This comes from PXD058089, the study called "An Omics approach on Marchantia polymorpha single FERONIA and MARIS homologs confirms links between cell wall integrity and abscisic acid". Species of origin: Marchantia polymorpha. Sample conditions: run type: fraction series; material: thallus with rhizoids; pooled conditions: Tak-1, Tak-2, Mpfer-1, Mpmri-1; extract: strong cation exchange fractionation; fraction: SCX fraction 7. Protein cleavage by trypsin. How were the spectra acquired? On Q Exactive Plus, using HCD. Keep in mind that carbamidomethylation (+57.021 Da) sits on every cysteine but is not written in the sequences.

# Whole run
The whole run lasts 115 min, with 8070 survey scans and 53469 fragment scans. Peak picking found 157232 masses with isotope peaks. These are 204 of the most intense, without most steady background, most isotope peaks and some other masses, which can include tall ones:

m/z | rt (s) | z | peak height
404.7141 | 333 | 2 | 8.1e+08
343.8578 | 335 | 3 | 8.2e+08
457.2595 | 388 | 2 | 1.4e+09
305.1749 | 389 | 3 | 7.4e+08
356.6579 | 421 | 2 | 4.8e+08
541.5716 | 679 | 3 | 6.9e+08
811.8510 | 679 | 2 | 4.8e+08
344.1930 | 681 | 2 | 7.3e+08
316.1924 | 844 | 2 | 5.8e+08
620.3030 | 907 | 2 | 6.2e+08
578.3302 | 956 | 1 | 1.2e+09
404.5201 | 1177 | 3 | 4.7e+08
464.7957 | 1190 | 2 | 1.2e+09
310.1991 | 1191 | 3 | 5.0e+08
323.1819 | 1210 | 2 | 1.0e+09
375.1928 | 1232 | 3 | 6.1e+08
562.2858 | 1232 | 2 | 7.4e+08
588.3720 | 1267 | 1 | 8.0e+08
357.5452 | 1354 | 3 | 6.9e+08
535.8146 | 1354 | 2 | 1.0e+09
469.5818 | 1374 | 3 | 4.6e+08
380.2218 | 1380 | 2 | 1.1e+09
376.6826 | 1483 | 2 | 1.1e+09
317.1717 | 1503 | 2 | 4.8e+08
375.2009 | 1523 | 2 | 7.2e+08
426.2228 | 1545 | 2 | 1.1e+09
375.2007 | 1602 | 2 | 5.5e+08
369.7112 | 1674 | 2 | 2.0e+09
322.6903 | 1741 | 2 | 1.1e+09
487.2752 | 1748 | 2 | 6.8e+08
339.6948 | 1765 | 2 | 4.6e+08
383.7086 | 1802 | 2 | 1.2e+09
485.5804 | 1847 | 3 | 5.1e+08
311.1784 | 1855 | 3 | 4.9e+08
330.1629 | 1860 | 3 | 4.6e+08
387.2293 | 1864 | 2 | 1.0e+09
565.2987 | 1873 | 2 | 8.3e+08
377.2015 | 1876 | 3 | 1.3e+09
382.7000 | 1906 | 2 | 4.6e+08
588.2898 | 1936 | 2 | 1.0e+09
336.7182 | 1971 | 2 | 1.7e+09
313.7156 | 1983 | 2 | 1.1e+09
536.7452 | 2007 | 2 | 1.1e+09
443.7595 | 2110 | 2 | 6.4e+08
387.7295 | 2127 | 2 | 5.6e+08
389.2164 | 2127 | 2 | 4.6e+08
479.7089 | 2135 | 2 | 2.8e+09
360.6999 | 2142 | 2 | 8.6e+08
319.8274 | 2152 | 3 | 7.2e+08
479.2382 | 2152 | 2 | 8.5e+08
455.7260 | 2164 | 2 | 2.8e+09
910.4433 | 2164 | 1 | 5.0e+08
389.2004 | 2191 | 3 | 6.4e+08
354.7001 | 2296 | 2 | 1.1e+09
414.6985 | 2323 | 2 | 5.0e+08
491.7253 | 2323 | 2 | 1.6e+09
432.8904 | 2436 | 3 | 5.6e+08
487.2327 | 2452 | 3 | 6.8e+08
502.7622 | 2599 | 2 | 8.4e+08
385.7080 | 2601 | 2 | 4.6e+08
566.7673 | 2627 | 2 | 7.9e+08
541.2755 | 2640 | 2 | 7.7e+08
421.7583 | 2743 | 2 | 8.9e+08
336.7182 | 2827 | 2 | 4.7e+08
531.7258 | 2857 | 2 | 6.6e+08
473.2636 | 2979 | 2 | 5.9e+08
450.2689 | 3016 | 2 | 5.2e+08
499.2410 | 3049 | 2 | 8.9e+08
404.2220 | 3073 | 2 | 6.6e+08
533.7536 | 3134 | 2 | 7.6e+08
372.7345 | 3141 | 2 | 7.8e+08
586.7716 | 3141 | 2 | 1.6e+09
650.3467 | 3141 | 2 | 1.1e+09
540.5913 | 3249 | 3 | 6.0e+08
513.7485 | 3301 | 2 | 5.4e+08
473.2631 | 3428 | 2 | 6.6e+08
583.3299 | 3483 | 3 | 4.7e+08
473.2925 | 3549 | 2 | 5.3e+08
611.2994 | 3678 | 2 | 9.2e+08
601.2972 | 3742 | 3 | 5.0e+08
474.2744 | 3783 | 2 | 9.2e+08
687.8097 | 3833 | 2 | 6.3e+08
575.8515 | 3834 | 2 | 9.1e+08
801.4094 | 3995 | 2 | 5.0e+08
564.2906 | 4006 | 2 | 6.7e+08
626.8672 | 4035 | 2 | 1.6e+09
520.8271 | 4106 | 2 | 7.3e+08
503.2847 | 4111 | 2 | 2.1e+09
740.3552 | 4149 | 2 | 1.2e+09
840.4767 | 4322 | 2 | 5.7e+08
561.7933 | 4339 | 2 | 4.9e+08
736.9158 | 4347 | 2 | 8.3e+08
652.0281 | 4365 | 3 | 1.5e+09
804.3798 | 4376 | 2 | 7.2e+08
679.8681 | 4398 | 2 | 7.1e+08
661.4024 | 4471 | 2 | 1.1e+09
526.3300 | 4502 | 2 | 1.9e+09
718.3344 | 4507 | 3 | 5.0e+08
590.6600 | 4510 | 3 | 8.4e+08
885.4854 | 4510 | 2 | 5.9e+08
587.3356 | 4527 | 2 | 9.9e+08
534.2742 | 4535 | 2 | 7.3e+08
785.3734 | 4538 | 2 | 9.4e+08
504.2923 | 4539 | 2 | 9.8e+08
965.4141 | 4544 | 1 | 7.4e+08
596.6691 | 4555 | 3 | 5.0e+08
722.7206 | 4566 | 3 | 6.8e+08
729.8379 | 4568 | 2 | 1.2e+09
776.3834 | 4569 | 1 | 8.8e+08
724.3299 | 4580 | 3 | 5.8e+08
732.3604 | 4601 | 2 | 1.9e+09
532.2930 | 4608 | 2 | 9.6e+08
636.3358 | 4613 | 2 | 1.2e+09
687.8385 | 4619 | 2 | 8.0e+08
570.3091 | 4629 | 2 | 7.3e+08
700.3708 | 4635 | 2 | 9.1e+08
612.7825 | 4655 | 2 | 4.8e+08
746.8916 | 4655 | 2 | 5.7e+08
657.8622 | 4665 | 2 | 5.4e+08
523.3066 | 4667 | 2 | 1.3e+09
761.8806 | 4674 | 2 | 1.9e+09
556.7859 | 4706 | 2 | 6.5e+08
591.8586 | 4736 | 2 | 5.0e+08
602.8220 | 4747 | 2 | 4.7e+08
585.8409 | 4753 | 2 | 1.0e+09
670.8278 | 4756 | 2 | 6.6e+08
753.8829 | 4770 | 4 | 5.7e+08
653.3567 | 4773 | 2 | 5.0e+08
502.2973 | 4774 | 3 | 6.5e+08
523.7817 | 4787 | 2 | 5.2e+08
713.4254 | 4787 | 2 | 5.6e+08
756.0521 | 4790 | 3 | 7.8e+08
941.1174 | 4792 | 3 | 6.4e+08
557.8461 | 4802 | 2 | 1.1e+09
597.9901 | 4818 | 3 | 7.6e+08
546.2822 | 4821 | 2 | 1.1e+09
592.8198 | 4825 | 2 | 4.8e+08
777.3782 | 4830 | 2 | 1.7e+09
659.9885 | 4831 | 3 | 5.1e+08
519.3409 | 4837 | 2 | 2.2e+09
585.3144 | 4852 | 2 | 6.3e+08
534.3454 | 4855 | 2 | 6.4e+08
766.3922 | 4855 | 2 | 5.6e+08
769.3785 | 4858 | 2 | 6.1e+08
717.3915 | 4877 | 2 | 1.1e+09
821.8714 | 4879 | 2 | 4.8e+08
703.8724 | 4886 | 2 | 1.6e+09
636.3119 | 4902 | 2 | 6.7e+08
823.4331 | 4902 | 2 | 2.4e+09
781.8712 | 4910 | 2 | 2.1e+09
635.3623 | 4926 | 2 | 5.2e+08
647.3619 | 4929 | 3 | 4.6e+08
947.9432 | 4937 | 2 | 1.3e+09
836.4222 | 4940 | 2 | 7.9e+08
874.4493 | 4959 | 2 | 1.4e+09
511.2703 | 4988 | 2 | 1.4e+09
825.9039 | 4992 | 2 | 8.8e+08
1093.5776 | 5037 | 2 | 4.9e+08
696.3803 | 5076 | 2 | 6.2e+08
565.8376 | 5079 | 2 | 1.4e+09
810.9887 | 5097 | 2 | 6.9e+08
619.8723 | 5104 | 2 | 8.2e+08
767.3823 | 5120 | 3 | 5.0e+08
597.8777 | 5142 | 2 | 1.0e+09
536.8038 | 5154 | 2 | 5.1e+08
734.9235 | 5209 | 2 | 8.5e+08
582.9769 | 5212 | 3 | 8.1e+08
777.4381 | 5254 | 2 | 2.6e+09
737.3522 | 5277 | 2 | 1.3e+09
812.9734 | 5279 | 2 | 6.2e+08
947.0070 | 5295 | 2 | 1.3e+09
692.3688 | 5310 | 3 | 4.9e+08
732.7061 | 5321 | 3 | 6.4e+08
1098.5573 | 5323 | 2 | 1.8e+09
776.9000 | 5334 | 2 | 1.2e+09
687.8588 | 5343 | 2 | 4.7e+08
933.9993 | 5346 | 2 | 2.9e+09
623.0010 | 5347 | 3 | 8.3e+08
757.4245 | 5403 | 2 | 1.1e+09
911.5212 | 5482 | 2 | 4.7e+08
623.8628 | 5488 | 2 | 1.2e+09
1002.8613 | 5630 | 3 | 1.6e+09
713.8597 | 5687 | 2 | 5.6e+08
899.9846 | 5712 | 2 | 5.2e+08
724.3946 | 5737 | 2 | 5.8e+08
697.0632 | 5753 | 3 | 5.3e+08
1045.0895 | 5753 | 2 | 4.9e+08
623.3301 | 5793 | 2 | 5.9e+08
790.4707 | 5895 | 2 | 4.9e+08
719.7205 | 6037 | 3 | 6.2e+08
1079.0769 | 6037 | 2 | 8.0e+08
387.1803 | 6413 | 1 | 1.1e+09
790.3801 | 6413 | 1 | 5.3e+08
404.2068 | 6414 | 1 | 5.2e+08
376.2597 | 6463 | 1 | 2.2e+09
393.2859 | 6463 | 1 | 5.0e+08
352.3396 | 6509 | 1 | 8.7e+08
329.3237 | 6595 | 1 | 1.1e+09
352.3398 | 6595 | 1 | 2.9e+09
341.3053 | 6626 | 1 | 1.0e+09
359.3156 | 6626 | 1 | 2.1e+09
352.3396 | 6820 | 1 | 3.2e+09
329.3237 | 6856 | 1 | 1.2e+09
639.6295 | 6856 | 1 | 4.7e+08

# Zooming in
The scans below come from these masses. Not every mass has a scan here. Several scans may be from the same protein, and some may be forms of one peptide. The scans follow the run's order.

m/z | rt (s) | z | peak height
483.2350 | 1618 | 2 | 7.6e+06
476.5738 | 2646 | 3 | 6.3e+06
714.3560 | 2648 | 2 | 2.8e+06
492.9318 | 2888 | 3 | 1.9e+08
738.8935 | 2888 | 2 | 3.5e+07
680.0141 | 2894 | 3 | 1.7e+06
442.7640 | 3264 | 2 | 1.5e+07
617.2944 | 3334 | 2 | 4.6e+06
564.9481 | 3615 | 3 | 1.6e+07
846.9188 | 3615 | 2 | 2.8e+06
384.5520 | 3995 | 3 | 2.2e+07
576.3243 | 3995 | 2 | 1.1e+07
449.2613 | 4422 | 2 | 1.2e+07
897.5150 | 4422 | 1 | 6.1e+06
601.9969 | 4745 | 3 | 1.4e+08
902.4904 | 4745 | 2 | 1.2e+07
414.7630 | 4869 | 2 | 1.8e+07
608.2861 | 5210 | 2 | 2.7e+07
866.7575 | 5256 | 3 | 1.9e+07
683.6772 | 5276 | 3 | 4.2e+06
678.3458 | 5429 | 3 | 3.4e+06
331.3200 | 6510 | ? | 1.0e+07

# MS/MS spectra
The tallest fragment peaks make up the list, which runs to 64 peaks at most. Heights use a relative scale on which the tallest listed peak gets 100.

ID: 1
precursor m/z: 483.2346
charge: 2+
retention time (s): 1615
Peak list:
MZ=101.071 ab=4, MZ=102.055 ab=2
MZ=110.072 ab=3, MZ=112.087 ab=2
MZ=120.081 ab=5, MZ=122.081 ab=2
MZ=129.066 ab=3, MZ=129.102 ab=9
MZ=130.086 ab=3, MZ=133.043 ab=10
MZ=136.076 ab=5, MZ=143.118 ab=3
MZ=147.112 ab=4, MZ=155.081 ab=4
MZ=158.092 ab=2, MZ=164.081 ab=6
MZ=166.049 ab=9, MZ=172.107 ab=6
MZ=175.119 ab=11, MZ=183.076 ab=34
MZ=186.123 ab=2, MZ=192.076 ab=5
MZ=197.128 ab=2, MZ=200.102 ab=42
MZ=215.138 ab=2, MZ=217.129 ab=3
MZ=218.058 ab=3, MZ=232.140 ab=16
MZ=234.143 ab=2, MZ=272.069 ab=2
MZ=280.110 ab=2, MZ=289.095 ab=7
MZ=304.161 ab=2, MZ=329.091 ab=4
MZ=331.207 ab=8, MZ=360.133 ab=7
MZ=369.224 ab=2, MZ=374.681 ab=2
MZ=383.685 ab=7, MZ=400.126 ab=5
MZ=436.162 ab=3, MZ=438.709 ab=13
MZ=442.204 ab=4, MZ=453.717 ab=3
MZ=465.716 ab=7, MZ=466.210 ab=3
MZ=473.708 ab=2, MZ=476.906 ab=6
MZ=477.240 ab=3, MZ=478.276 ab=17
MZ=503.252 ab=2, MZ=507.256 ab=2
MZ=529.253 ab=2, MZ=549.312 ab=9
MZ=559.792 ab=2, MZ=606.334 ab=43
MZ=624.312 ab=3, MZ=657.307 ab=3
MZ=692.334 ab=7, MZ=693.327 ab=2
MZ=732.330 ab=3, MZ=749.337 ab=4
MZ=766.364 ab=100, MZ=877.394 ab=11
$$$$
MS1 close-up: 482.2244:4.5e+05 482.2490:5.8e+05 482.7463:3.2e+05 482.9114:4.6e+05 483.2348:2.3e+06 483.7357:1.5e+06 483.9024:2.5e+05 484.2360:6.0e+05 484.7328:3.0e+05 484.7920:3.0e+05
Marked peaks:
766.36: y7
606.33: y6
200.10: b2
183.08: b2-NH3
478.28: y4
232.14: y2
877.39: y8-NH3
175.12: y1
133.04: imm C(cam)
549.31: y5
331.21: y3
289.10: internal QC
383.69: y7^2
360.13: b3
172.11: a2
120.08: imm F
400.13: b4-NH3
749.34: y7-NH3
101.07: imm Q
129.07: internal GA
436.16: internal CGAF
218.06: internal CG
158.09: y1-NH3
112.09: imm R-NH3
Peptide candidates: {"AQCGAFVGR": 0.99}

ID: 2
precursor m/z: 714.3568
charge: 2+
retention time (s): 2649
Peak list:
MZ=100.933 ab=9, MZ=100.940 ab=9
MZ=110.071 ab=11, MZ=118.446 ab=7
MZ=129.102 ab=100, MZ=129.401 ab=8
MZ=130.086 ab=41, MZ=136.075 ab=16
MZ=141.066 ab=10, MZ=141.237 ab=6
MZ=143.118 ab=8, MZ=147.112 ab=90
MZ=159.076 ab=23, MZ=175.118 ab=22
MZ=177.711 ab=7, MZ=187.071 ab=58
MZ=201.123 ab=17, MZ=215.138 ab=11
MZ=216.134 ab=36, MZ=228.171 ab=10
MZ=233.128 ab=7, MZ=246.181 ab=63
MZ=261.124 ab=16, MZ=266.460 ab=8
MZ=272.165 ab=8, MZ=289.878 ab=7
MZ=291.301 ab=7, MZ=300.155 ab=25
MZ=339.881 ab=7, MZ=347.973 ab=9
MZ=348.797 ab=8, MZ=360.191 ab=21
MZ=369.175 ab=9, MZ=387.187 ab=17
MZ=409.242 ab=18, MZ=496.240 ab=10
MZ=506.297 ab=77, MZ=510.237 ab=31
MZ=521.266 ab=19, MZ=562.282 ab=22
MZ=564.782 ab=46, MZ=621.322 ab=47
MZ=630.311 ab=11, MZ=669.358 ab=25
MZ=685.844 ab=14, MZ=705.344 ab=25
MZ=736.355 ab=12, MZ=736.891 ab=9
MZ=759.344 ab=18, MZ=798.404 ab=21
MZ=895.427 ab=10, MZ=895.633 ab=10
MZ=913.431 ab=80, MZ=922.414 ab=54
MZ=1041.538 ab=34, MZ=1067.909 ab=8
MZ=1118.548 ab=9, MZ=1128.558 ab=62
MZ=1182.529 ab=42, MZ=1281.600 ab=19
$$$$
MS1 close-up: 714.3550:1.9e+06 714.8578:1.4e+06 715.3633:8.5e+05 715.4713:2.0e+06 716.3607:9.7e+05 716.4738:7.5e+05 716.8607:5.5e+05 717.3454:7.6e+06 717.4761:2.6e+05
Marked peaks:
129.10: y1-H2O
147.11: y1
913.43: y7
506.30: y4
246.18: y2
1128.56: y9
187.07: b2
922.41: b8
621.32: y10^2
564.78: y9^2
1182.53: b10
130.09: y1-NH3
216.13: internal SK
510.24: b9^2
705.34: precursor-H2O^2
300.16: b3
669.36: y5
159.08: a2
798.40: y6
360.19: internal PYV
521.27: y8^2
1281.60: b11
759.34: b7
409.24: y3
201.12: internal LS
387.19: b4
261.12: internal YP
136.08: imm Y
685.84: y11^2
630.31: b6
228.17: y2-H2O
369.18: b4-H2O
233.13: internal YP-CO
Peptide candidates: {"GELSKDEYPYVK": 0.99}

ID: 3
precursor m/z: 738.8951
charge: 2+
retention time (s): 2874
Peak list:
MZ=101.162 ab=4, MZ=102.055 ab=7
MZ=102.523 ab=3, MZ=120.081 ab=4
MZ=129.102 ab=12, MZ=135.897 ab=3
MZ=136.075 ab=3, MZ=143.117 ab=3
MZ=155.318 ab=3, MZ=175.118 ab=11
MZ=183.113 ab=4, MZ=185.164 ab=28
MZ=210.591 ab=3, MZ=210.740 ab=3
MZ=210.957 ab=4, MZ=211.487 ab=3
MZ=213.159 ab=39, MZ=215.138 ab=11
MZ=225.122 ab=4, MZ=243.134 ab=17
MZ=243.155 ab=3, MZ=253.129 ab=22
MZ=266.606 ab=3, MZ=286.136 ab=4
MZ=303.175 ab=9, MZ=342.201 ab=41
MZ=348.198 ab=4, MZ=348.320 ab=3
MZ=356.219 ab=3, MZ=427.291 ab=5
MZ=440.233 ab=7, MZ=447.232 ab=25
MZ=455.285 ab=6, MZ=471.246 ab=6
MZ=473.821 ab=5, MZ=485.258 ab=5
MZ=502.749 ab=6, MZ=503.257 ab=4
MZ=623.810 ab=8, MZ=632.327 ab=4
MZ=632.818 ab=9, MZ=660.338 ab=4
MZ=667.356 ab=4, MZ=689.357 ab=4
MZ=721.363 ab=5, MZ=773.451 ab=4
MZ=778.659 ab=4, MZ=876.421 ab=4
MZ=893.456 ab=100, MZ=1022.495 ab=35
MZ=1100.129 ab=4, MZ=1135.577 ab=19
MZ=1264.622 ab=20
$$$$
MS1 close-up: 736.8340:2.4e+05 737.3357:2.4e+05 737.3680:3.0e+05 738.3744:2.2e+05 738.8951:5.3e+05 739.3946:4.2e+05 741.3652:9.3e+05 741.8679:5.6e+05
Marked peaks:
893.46: y7
342.20: b3
213.16: b2
1022.50: y8
185.16: a2
447.23: y7^2
1264.62: y10
1135.58: y9
243.13: internal LE
175.12: y1
215.14: internal LE-CO
632.82: y10^2
303.18: y2
623.81: y10-H2O^2
440.23: y3
102.06: imm E
502.75: y8-H2O^2
455.29: b4
485.26: internal LEIE
427.29: a4
689.36: y11^2
667.36: y5
225.12: internal LE-H2O
876.42: y7-NH3
356.22: internal LEI
Peptide candidates: {"VLEIEPEQVHQR": 0.99}

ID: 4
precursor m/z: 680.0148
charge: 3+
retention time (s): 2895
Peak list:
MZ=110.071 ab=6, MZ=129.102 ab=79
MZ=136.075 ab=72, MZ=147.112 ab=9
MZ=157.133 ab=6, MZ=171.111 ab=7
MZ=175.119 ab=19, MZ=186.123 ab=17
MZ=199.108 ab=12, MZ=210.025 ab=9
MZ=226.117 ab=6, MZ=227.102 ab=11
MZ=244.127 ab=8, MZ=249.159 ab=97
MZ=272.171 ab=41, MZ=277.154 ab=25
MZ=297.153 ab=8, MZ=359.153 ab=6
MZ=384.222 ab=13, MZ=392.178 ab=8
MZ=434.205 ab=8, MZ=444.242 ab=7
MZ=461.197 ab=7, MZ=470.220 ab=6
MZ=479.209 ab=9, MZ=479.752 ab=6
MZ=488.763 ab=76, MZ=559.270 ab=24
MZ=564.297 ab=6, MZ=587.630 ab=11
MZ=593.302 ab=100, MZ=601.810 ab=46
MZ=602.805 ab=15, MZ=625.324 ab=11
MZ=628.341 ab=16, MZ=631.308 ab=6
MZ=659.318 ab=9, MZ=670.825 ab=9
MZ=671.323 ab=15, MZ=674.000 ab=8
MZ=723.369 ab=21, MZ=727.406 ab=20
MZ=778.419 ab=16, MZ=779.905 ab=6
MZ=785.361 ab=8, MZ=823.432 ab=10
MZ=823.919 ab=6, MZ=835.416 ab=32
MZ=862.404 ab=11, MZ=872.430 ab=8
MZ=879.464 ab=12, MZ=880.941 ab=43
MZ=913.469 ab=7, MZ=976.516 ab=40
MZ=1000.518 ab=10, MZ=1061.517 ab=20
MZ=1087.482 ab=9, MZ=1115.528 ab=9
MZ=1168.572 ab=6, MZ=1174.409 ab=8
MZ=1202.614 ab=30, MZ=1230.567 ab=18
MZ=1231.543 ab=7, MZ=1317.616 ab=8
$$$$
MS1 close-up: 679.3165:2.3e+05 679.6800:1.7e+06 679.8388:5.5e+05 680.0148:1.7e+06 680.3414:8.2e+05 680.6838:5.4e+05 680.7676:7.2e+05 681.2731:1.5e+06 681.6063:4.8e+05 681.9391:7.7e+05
Marked peaks:
593.30: y5
249.16: a2
488.76: y9^2
136.08: imm Y
601.81: y11^2
880.94: y16^2
976.52: y9
835.42: b7
1202.61: y11
277.15: b2
723.37: y13^2
1061.52: b9
175.12: y1
186.12: internal GK
778.42: y7
384.22: internal PTGK
879.46: y8
199.11: internal PT
227.10: internal PE
625.32: y17^3
587.63: y16^3
823.43: y15^2
659.32: y12^2
479.21: b4
872.43: y16-NH3^2
244.13: internal KD
392.18: b3
297.15: y5^2
674.00: precursor-NH3^3
444.24: internal DSLK
171.11: internal PT-CO
461.20: b4-H2O
470.22: internal KDPE
479.75: y9-H2O^2
779.91: y14^2
Peptide candidates: {"YIDSLKDPEPTGKPYSAR selected as M+1": 0.99}

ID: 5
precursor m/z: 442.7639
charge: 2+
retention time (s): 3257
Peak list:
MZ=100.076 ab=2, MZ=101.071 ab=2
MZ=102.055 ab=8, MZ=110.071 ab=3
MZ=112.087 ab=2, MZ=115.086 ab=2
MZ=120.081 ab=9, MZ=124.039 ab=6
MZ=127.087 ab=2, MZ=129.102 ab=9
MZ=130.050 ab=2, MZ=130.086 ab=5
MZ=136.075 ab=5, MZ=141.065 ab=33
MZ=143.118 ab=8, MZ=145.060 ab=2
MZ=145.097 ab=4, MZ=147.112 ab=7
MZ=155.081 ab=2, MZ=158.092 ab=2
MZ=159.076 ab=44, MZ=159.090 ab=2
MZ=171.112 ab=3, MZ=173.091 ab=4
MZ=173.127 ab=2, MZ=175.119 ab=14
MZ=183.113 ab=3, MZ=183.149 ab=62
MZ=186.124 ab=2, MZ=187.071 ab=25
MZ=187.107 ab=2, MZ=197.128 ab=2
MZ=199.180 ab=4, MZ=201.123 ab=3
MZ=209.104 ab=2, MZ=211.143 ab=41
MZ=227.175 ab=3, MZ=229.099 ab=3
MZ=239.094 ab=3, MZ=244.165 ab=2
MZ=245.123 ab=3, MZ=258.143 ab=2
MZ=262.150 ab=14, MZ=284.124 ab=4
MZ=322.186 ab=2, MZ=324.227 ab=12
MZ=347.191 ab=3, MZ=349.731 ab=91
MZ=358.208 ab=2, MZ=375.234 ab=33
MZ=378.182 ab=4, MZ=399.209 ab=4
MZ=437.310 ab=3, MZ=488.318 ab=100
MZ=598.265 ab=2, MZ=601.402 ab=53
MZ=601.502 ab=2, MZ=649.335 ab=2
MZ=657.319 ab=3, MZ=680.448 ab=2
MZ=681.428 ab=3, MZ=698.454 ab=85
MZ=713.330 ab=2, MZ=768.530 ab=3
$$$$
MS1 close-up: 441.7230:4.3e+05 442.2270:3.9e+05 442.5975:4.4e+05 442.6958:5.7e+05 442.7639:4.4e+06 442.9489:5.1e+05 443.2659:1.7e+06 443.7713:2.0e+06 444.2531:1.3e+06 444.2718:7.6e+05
Marked peaks:
488.32: y4
349.73: y6^2
698.45: y6
183.15: internal PL-CO
601.40: y5
159.08: a2
211.14: internal PL
375.23: y3
187.07: b2
262.15: y2
175.12: y1
324.23: internal PLL
102.06: imm E
199.18: internal LL-CO
284.12: b3
245.12: y2-NH3
227.18: internal LL
201.12: internal LS
183.11: internal LS-H2O
437.31: internal PLLL
681.43: y6-NH3
358.21: y3-NH3
158.09: y1-NH3
680.45: y6-H2O
173.13: internal LS-CO
112.09: imm R-NH3
Peptide candidates: {"GEPLLLSR": 0.99}

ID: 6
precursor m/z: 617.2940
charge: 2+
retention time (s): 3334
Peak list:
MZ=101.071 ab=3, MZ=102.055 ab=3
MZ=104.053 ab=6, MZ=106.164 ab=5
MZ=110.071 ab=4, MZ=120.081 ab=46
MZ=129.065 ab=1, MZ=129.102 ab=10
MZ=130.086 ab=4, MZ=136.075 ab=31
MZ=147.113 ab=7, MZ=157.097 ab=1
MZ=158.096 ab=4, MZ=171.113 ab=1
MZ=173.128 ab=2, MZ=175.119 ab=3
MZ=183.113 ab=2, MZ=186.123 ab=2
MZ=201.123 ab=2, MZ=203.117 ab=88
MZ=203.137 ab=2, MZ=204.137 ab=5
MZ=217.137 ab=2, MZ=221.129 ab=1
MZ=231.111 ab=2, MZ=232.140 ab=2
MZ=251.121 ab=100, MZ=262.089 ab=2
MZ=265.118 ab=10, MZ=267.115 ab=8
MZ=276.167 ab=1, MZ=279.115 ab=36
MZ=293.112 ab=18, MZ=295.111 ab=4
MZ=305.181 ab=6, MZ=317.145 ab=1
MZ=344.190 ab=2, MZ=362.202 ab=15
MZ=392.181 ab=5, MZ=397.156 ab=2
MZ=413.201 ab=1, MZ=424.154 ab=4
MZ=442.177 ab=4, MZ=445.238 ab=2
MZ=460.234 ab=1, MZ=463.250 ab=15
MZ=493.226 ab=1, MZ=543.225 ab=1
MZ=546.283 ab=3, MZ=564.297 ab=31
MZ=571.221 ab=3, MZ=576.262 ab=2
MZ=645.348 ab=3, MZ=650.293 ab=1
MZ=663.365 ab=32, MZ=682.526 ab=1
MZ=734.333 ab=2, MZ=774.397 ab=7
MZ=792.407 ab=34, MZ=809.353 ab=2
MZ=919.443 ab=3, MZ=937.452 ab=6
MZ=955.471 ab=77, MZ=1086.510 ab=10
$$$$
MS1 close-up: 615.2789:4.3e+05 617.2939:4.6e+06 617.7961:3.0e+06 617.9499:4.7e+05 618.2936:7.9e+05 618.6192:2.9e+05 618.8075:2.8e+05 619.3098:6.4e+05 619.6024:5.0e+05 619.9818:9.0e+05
Marked peaks:
251.12: a2
955.47: y9
120.08: imm F
279.12: b2
792.41: y8
663.37: y7
564.30: y6
136.08: imm Y
293.11: internal YE
362.20: y4
463.25: y5
265.12: internal YE-CO
129.10: y1-H2O
1086.51: y10
267.12: internal MY-CO
774.40: y8-H2O
147.11: y1
305.18: y3
937.45: y9-H2O
104.05: imm M
204.14: y2
392.18: internal YEV
442.18: b3
424.15: internal MYE
295.11: internal MY
130.09: y1-NH3
645.35: y7-H2O
546.28: y6-H2O
571.22: b4
102.06: imm E
201.12: internal VT
344.19: y4-H2O
183.11: internal VT-H2O
186.12: y2-H2O
173.13: internal VT-CO
445.24: y5-H2O
543.23: a4
493.23: internal YEVT
317.15: internal TGTG
Peptide candidates: {"FMYEVTTGTGK": 0.99}

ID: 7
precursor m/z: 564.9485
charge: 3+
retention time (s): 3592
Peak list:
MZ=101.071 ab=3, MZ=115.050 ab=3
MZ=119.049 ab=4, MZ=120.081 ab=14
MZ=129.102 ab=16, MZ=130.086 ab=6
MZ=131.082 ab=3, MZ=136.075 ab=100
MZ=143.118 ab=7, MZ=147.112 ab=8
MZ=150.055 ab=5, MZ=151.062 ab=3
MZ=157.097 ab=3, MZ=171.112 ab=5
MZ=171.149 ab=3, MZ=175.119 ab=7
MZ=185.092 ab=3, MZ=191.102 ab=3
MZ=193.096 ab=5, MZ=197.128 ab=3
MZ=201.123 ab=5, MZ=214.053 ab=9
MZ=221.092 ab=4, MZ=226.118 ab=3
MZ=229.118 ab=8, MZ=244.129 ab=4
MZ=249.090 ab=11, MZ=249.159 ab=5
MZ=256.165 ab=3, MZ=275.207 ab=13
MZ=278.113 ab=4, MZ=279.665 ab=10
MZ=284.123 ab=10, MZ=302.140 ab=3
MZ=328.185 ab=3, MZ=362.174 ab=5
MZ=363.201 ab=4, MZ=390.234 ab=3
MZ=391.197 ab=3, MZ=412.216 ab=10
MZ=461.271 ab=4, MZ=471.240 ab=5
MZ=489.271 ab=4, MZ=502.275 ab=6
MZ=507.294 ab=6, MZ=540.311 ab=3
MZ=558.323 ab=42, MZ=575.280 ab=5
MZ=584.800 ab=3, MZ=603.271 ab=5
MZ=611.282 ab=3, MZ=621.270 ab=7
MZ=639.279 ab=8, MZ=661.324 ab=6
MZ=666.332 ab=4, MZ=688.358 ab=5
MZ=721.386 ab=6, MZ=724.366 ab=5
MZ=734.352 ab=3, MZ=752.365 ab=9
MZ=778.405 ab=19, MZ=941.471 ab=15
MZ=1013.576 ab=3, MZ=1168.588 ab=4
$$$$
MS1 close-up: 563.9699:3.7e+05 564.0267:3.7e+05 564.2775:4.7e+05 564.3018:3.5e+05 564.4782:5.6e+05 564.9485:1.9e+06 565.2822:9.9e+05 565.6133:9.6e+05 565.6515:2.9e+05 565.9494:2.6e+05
Marked peaks:
136.08: imm Y
558.32: y5
778.41: y7
129.10: y1-H2O
941.47: y8
275.21: y2
249.09: b2
284.12: internal PAD
412.22: internal PADK
279.67: y5^2
752.37: b7
639.28: b6
147.11: y1
621.27: b6-H2O
143.12: internal GI-CO
721.39: y6
130.09: y1-NH3
171.11: internal GI
471.24: y8^2
724.37: a7
362.17: b3
575.28: b6-CH4SO
278.11: internal YGG
1168.59: y11
244.13: internal DK
461.27: y4
666.33: y12^2
221.09: a2
391.20: internal LYGG
540.31: y5-H2O
115.05: internal GG
734.35: b7-H2O
185.09: b2-CH4SO
390.23: y3
611.28: a6
584.80: y11^2
Peptide candidates: {"TM(ox)LYGGIYGYPADKK": 0.99}

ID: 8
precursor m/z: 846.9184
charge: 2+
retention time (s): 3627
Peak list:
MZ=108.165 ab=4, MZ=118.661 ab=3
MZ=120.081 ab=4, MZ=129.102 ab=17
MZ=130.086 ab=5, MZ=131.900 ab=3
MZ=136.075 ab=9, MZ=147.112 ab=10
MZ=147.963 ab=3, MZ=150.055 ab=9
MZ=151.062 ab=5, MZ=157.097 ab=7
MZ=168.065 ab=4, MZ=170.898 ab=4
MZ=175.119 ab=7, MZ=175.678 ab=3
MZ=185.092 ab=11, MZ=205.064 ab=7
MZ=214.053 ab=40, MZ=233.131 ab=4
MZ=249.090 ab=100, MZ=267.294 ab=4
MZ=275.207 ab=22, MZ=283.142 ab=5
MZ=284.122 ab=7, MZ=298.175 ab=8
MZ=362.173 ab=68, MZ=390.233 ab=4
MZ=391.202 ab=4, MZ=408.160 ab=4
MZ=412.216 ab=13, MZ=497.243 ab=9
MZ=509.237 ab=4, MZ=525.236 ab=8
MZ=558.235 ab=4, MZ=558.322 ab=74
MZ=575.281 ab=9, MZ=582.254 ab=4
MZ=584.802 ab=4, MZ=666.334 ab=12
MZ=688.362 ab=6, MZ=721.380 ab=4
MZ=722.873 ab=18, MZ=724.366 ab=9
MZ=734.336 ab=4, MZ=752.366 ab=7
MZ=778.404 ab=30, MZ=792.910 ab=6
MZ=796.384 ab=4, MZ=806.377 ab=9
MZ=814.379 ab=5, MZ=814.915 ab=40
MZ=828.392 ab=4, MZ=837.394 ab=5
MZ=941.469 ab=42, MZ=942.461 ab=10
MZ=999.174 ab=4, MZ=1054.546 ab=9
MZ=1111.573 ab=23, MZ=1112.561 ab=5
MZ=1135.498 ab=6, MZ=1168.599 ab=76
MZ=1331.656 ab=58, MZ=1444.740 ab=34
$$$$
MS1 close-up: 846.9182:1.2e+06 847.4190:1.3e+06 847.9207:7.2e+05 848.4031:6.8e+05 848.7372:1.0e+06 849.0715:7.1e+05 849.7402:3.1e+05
The same neutral mass as scan 7, at another charge. The peaks in common include that scan's y3, y5, y6, y7, y8, y11, y11^2 and y12^2.
Marked peaks:
249.09: b2
1168.60: y11
558.32: y5
362.17: b3
1331.66: y12
941.47: y8
814.92: precursor-CH4SO^2
1444.74: y13
778.40: y7
1111.57: y10
275.21: y2
722.87: y13^2
129.10: y1-H2O
412.22: internal PADK
666.33: y12^2
185.09: b2-CH4SO
147.11: y1
1054.55: y9
136.08: imm Y
497.24: a4
724.37: a7
575.28: b6-CH4SO
525.24: b4
298.18: b3-CH4SO
752.37: b7
284.12: internal PAD
688.36: b7-CH4SO
1135.50: b10
130.09: y1-NH3
796.38: y14^2
721.38: y6
390.23: y3
584.80: y11^2
582.25: b5
Peptide candidates: {"TM(ox)LYGGIYGYPADKK": 0.99}

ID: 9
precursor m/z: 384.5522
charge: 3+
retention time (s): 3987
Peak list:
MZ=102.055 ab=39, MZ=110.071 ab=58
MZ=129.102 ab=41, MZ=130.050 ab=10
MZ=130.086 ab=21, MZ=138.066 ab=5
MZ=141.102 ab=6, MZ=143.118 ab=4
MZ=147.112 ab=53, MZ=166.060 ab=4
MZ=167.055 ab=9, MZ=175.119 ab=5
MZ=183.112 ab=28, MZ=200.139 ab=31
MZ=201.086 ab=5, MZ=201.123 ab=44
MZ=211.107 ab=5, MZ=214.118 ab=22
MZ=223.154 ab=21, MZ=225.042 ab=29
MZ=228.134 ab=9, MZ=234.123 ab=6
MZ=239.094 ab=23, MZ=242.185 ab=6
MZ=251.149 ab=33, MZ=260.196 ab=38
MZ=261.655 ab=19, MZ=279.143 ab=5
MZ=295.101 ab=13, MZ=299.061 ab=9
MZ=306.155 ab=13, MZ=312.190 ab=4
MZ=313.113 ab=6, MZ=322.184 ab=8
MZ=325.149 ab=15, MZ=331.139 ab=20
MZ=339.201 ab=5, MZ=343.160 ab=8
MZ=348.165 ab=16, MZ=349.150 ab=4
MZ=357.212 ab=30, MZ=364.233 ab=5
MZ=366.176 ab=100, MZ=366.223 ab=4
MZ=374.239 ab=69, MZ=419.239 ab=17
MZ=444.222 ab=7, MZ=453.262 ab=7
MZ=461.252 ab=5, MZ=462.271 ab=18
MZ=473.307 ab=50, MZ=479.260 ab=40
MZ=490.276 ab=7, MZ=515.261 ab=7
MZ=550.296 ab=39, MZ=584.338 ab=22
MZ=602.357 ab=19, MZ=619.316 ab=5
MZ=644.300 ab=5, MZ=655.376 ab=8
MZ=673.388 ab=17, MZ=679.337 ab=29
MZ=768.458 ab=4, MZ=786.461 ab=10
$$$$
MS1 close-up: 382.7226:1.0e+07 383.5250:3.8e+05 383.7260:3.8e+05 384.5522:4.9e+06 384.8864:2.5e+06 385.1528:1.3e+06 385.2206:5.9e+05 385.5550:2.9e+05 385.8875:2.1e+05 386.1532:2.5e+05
Marked peaks:
366.18: b3
374.24: y3
110.07: imm H
147.11: y1
473.31: y4
201.12: a2
129.10: y1-H2O
479.26: b4
102.06: imm E
550.30: b5
260.20: y2
251.15: internal LH
200.14: internal NL-CO
357.21: y3-NH3
679.34: b6
214.12: internal VN
584.34: y5-H2O
130.09: y1-NH3
223.15: internal LH-CO
462.27: y8^2
673.39: y6
348.17: b3-H2O
325.15: internal EVN-H2O
228.13: internal NL
322.18: internal HIA
655.38: y6-H2O
343.16: internal EVN
453.26: y8-H2O^2
242.19: y2-H2O
364.23: internal LHI
211.11: b2-H2O
201.09: internal AE
461.25: b4-H2O
768.46: y7-H2O
Peptide candidates: {"DLHIAEVNLK": 0.99}

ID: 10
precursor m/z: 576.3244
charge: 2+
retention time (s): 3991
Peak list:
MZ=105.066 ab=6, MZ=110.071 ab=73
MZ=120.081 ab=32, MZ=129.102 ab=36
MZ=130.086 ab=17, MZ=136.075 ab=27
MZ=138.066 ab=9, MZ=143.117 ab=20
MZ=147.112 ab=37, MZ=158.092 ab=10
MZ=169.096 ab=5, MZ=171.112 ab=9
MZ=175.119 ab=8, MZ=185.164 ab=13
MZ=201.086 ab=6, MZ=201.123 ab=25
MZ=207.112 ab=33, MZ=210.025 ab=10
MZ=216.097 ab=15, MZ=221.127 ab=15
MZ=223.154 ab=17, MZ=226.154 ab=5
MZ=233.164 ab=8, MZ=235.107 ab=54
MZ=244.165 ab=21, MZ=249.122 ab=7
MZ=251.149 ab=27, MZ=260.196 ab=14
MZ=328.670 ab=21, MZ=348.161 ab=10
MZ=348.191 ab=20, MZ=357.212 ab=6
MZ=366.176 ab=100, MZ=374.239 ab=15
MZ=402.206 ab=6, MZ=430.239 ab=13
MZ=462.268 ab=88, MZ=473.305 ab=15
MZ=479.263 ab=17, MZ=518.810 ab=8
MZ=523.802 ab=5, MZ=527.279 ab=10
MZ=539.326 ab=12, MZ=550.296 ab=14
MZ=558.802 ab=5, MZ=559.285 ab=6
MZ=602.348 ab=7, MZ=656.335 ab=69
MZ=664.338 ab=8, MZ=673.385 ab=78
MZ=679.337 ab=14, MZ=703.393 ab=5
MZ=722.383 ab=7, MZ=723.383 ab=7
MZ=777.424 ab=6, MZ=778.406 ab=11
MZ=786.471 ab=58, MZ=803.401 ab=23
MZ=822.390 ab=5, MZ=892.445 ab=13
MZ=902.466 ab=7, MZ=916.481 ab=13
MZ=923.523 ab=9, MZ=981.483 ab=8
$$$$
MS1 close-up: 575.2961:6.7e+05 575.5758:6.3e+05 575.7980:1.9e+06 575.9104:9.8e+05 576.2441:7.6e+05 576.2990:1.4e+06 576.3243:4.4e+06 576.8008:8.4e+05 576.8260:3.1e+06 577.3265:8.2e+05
Same neutral mass as scan 9, in a different charge state and at about the same time. Shared peaks include that scan's b5, b6, y1, y2, y3, y4, y6 and y8^2.
Marked peaks:
366.18: b3
462.27: y8^2
673.39: y6
110.07: imm H
786.47: y7
147.11: y1
129.10: y1-H2O
251.15: internal LH
201.12: a2
223.15: internal LH-CO
130.09: y1-NH3
479.26: b4
473.31: y4
374.24: y3
260.20: y2
679.34: b6
550.30: b5
892.45: b8
778.41: b7
348.16: b3-H2O
923.52: y8
518.81: y9^2
602.35: y5
357.21: y3-NH3
201.09: internal AE
Peptide candidates: {"DLHIAEVNLK": 0.99}
Likely co-fragmented peptide: AYLFPESPAR [z=2] - y1 175.12, b2 235.11, b3 348.19, y4 430.24, y5 559.29, y6 656.34, y7 803.40, y8 916.48

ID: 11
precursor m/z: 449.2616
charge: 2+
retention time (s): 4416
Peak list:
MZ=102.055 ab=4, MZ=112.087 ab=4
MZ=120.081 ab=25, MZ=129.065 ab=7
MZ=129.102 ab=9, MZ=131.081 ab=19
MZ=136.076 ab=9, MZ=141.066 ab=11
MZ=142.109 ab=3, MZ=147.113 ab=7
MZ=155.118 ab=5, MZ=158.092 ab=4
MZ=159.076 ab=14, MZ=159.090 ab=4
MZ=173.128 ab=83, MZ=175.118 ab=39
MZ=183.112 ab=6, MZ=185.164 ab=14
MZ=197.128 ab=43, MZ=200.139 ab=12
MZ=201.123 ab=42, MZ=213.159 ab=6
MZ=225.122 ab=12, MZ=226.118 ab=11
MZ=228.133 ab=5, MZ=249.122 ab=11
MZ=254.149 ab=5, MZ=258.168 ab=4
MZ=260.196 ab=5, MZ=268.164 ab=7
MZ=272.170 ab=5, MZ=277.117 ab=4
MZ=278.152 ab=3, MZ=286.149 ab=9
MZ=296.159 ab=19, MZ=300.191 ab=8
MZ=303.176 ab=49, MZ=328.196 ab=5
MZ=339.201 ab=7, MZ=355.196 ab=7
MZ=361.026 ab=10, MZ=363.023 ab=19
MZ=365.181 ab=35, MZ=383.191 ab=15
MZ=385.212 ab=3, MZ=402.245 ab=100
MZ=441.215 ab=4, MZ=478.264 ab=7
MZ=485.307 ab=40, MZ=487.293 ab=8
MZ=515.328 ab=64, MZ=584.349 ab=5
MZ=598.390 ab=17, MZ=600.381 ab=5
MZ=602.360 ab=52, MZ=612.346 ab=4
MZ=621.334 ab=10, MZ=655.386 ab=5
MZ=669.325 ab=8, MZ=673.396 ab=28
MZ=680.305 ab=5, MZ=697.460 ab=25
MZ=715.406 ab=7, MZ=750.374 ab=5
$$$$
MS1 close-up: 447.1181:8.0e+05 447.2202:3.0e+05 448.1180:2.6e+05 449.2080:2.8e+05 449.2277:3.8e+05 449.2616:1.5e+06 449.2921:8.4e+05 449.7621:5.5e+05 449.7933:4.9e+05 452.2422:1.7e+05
Marked peaks:
402.25: y3
173.13: internal SL-CO
515.33: y4
602.36: y5
303.18: y2
197.13: a2
201.12: internal SL
175.12: y1
365.18: b4-H2O
673.40: y6
131.08: internal AS-CO
296.16: b3
383.19: b4
159.08: internal AS
185.16: internal LV-CO
225.12: b2
200.14: internal VQ-CO
141.07: internal AS-H2O
286.15: y2-NH3
300.19: internal SLV
478.26: b5-H2O
268.16: a3
355.20: a4
183.11: internal SL-H2O
213.16: internal LV
228.13: internal VQ
584.35: y5-H2O
655.39: y6-H2O
328.20: y6-H2O^2
258.17: y4^2
158.09: y1-NH3
112.09: imm R-NH3
278.15: b3-H2O
Peptide candidates: {"(pyro)-QIASLVQR": 0.99}

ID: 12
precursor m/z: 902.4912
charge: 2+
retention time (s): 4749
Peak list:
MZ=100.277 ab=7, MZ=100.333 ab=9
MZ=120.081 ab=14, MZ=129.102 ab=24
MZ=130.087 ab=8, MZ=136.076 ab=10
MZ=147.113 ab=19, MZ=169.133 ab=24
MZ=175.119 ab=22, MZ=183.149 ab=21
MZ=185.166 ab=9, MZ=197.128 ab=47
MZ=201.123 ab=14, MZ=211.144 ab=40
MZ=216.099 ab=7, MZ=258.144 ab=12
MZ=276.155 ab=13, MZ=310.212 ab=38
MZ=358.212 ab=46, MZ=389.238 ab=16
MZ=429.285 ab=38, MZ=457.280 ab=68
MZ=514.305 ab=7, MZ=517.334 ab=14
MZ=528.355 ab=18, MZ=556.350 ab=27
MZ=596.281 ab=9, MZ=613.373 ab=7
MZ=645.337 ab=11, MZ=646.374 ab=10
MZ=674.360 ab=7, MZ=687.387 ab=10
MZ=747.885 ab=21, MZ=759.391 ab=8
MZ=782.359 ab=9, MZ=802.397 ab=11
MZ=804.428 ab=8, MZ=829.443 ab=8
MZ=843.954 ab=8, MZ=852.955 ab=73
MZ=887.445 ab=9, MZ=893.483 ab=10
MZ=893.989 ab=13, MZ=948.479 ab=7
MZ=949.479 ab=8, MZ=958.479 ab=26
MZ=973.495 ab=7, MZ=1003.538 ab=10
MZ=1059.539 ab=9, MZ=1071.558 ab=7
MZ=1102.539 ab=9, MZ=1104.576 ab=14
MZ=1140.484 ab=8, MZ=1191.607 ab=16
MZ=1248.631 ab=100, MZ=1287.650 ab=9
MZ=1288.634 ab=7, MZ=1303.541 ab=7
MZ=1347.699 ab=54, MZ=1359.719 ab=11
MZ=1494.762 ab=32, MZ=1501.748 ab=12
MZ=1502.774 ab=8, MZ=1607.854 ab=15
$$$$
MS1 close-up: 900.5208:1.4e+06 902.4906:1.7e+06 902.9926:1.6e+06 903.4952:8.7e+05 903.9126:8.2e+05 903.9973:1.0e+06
Marked peaks:
1248.63: y11
852.96: y15^2
457.28: b4
1347.70: y12
197.13: b2
358.21: internal PLF
211.14: internal PL
429.29: a4
310.21: b3
1494.76: y13
556.35: b5
169.13: a2
129.10: y1-H2O
747.89: y13^2
183.15: internal PL-CO
147.11: y1
528.36: a5
1191.61: y10
389.24: y3
1607.85: y14
1104.58: y9
517.33: y4
120.08: imm F
893.99: precursor-H2O^2+i
276.16: y2
258.14: y2-H2O
1003.54: y8
646.37: y5
893.48: precursor-H2O^2
1287.65: b12
1059.54: b10
130.09: y1-NH3
804.43: y14^2
829.44: b15^2
843.95: y15-H2O^2
613.37: b6
514.31: internal PLFVG
674.36: y12^2
Peptide candidates: {"VPLFVGSTEEVEKLEK": 0.99}

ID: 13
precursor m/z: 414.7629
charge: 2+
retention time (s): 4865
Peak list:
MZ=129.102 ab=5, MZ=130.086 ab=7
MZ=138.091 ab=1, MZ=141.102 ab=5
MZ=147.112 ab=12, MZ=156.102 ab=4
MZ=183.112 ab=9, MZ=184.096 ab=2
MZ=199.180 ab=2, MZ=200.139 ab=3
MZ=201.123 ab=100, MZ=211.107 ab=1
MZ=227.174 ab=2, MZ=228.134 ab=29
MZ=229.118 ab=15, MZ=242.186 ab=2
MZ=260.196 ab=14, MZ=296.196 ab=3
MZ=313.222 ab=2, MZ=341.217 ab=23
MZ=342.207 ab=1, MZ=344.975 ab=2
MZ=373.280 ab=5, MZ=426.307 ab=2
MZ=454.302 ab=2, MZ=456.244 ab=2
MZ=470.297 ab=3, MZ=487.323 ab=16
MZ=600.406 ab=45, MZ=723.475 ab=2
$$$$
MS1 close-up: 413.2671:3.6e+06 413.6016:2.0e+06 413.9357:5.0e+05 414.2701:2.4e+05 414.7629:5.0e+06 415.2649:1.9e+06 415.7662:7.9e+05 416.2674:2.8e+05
Marked peaks:
201.12: a2
600.41: y5
228.13: internal LN
341.22: internal LLN
487.32: y4
229.12: b2
260.20: y2
147.11: y1
130.09: y1-NH3
373.28: y3
129.10: y1-H2O
200.14: internal LN-CO
470.30: y4-NH3
199.18: internal LL-CO
456.24: b4
454.30: internal LLNI
227.17: internal LL
242.19: y2-H2O
211.11: b2-H2O
Peptide candidates: {"DLLNIIK": 0.60, "DLLNLIK": 0.35}
Mass alone cannot separate the I and L versions.

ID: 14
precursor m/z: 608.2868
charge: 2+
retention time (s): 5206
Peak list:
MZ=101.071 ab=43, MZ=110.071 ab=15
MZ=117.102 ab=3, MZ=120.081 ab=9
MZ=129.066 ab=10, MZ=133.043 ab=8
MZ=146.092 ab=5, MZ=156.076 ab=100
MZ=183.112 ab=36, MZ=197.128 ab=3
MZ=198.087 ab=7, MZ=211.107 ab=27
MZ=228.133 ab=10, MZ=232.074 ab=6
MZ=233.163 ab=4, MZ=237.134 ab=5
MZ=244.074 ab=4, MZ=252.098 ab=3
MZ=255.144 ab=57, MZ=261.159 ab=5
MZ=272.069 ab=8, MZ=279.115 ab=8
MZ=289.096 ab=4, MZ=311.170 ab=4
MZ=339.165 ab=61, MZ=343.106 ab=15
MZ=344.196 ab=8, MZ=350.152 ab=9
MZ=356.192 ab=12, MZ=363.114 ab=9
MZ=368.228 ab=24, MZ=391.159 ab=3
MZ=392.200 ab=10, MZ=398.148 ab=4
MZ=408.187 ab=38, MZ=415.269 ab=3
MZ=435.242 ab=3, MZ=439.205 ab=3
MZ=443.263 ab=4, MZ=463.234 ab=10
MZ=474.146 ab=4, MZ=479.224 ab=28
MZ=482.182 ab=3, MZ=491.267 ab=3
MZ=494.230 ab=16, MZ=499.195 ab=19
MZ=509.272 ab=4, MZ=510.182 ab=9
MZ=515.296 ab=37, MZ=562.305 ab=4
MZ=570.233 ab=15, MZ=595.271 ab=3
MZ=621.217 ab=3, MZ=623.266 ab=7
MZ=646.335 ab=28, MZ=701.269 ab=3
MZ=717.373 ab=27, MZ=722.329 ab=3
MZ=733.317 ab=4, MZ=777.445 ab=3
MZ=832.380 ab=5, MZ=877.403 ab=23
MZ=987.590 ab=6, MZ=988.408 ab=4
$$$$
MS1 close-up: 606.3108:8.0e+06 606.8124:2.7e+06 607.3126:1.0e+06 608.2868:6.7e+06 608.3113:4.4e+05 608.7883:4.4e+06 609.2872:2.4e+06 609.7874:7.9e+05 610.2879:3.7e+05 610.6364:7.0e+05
Marked peaks: no ion series assigned
Peptide candidates: none found

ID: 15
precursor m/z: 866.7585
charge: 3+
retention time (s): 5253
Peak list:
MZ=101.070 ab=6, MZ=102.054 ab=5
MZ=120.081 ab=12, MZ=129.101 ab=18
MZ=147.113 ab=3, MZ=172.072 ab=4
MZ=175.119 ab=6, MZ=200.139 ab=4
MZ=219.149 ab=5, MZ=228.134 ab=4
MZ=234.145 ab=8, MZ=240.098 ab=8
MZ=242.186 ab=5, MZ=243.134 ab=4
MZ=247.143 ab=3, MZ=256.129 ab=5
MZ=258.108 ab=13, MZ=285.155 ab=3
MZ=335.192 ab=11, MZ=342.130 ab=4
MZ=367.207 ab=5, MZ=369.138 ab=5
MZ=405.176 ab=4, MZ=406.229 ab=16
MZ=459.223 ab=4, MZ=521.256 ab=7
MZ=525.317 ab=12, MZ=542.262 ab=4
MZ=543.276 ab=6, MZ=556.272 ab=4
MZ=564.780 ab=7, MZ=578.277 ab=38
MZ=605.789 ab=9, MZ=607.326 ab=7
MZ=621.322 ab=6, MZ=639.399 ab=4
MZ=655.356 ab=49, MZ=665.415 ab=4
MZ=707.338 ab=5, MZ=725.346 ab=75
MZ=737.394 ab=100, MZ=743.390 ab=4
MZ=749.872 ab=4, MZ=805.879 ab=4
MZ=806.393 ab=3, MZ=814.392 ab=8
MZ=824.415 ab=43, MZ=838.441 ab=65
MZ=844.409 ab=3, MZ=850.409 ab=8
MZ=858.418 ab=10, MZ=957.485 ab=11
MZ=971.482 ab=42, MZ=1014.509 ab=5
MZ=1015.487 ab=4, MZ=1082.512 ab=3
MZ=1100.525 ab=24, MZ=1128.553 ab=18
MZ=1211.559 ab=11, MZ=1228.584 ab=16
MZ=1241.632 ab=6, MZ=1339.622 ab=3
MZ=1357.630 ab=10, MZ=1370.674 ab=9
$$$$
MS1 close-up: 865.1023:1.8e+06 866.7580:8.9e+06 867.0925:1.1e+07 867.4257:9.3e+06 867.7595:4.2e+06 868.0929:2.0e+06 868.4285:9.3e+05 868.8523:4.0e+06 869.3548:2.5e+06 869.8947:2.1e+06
Marked peaks:
725.35: y7
824.42: y8
971.48: y9
578.28: y6
1100.53: y10
129.10: y1-H2O
1128.55: b11
1228.58: y11
406.23: y4
258.11: internal EQ
120.08: imm F
957.49: b9
1211.56: y11-NH3
335.19: y3
858.42: b8
1357.63: y12
605.79: y11-H2O^2
1370.67: b13
240.10: internal EQ-H2O
814.39: b15^2
234.15: y2
564.78: b11^2
521.26: y5
1241.63: b12
101.07: imm Q
621.32: b12^2
543.28: b5
219.15: internal FV-CO
1014.51: b10
707.34: y7-H2O
102.05: imm E
242.19: b2
749.87: b14^2
243.13: internal LE
405.18: internal QEF
743.39: b7
172.07: internal GN
805.88: b15-NH3^2
228.13: internal NL
556.27: b11-NH3^2
200.14: internal NL-CO
147.11: y1
285.16: internal GNL
247.14: internal FV
1082.51: y10-H2O
1339.62: y12-H2O
Peptide candidates: {"IKDEGLSDVGNLEQEFVFGDATSK": 0.99}

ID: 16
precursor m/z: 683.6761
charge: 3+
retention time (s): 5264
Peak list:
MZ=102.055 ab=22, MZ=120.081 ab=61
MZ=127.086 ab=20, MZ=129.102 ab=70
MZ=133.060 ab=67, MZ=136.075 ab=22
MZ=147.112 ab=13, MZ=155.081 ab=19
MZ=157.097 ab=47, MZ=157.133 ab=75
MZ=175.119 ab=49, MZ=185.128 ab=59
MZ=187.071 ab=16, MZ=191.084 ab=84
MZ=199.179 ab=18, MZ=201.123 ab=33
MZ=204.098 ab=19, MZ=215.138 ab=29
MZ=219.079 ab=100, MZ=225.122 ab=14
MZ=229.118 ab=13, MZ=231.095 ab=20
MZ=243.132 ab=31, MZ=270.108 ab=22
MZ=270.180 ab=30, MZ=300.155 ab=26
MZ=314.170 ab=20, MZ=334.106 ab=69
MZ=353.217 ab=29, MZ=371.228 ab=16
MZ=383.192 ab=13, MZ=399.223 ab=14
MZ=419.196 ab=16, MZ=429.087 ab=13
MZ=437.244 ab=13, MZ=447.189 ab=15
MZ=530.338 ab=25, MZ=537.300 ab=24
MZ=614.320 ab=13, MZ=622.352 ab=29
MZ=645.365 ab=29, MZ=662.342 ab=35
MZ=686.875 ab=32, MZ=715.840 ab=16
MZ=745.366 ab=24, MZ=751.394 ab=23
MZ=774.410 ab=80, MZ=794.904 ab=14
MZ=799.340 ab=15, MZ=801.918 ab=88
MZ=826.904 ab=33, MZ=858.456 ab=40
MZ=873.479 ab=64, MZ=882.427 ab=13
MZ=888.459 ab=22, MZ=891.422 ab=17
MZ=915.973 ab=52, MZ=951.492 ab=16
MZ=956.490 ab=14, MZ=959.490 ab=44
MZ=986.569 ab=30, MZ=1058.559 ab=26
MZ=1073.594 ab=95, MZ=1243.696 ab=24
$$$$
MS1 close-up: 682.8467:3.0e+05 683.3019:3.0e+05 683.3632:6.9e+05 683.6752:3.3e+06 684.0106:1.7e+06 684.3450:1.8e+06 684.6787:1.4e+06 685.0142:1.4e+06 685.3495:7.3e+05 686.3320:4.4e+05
Marked peaks:
219.08: b2
1073.59: y9
801.92: y14^2
191.08: a2
774.41: y6
334.11: b3
873.48: y7
915.97: y16^2
175.12: y1
858.46: y15^2
662.34: precursor-CH4SO^3
201.12: internal IS
686.88: y12^2
986.57: y8
622.35: y11^2
215.14: internal IT
645.37: y5
300.16: internal ADI
530.34: y4
537.30: y9^2
1243.70: y11
751.39: y13^2
102.06: imm E
270.11: b3-CH4SO
231.10: internal TE
155.08: b2-CH4SO
187.07: internal AD
371.23: internal GISL
951.49: y17^2
419.20: a4
447.19: b4
799.34: b8-CH4SO
229.12: internal DI
383.19: b4-CH4SO
437.24: y7^2
Peptide candidates: {"M(ox)ADITEEGISLVEDLNKR": 0.99}

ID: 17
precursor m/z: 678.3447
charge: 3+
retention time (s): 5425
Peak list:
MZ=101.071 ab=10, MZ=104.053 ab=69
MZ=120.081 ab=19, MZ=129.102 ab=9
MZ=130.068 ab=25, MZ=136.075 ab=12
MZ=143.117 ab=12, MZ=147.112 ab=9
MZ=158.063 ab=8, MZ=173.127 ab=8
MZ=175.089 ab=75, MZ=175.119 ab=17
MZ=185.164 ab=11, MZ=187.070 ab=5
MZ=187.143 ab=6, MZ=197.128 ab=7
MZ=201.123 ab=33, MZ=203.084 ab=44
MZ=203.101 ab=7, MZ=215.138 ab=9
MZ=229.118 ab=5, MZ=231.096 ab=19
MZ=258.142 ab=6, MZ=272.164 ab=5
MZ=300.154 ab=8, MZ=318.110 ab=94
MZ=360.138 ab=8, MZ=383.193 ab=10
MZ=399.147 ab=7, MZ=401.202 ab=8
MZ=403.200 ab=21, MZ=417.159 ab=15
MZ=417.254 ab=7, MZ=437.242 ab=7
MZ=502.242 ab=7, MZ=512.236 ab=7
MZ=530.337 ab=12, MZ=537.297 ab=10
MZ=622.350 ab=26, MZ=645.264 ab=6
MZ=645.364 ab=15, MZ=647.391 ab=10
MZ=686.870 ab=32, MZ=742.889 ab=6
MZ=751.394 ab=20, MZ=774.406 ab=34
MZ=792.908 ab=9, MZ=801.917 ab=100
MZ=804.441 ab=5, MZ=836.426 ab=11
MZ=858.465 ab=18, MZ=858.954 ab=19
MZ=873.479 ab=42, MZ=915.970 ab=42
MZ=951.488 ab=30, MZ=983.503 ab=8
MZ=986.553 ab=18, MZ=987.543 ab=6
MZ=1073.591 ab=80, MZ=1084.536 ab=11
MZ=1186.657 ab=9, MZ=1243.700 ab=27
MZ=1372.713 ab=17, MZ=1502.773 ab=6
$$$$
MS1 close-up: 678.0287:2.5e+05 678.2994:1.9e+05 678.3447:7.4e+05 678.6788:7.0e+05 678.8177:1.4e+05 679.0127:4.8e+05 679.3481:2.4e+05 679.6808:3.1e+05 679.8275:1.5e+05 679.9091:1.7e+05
Compared with scan 16, this peptide measures about 15.99 Da lighter. Shared peaks include scan 16's y11, y11^2, y12^2, y13^2, y14^2, y15^2, y16^2 and y17^2. Moved by the same mass: that scan's b2 to 203.08, b3 to 318.11.
Marked peaks:
801.92: y14^2
318.11: b3
1073.59: y9
175.09: a2
104.05: imm M
203.08: b2
873.48: y7
915.97: y16^2
774.41: y6
201.12: internal IS
686.87: y12^2
951.49: y17^2
1243.70: y11
622.35: y11^2
751.39: y13^2
231.10: internal TE
986.55: y8
858.47: y15^2
175.12: y1
645.36: y5
417.16: internal TEEG
530.34: y4
537.30: y9^2
215.14: internal IT
1186.66: y10
792.91: y14-H2O^2
401.20: internal ADIT
360.14: internal TEE
300.15: internal ADI
173.13: internal IS-CO
203.10: internal TE-CO
437.24: y7^2
197.13: internal IT-H2O
417.25: y3
187.14: internal IT-CO
258.14: internal GIS
187.07: internal AD
229.12: internal DI
Peptide candidates: {"MADITEEGISLVEDLNKR": 0.99}

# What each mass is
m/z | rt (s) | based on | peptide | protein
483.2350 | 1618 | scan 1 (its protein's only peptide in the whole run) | AQCGAFVGR | Peroxidase (A0A176VWW2) (rests on one peptide)
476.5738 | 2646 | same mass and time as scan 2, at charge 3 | GELSKDEYPYVK | SM/Sec1-family protein (A0A176WAF1)
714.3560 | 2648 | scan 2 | GELSKDEYPYVK | SM/Sec1-family protein (A0A176WAF1)
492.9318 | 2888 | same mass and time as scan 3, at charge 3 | VLEIEPEQVHQR | fructose-bisphosphatase (A0A176W444)
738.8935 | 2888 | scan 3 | VLEIEPEQVHQR | fructose-bisphosphatase (A0A176W444)
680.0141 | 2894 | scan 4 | YIDSLKDPEPTGKPYSAR selected as M+1 | fructose-bisphosphatase (A0A176W444)
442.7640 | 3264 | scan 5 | GEPLLLSR | SM/Sec1-family protein (A0A176WAF1)
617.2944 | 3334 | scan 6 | FMYEVTTGTGK | SM/Sec1-family protein (A0A176WAF1)
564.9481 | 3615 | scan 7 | TM(ox)LYGGIYGYPADKK | fructose-bisphosphatase (A0A176W444)
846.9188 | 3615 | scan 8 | TM(ox)LYGGIYGYPADKK | fructose-bisphosphatase (A0A176W444)
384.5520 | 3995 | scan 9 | DLHIAEVNLK | SM/Sec1-family protein (A0A176WAF1)
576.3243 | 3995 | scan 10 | DLHIAEVNLK | SM/Sec1-family protein (A0A176WAF1)
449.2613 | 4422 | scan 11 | (pyro)-QIASLVQR | fructose-bisphosphatase (A0A176W444)
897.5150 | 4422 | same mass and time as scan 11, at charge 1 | (pyro)-QIASLVQR | fructose-bisphosphatase (A0A176W444)
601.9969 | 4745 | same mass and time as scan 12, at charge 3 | VPLFVGSTEEVEKLEK | fructose-bisphosphatase (A0A176W444)
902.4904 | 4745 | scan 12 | VPLFVGSTEEVEKLEK | fructose-bisphosphatase (A0A176W444)
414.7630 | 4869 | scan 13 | DLLNIIK (I or L uncertain) | SM/Sec1-family protein (A0A176WAF1)
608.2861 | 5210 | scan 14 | unlabelled | -
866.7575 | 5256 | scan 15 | IKDEGLSDVGNLEQEFVFGDATSK | SM/Sec1-family protein (A0A176WAF1)
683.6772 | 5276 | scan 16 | M(ox)ADITEEGISLVEDLNKR | SM/Sec1-family protein (A0A176WAF1)
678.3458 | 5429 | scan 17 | MADITEEGISLVEDLNKR | SM/Sec1-family protein (A0A176WAF1)
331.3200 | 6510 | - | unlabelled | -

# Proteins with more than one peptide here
- Scans 2, 5, 6, 9, 10, 13, 15, 16 and 17: 7 peptides of SM/Sec1-family protein (AXG93_4831s1540, A0A176WAF1). These scans cover residues 59-76, 124-138, 289-299, 319-328, 391-414 and 529-540 of its 663 residues.
- Scans 3, 4, 7, 8, 11 and 12: 5 peptides of fructose-bisphosphatase (AXG93_2015s1180, A0A176W444). These scans cover residues 127-134, 324-341, 353-367 and 400-427 of its 431 residues.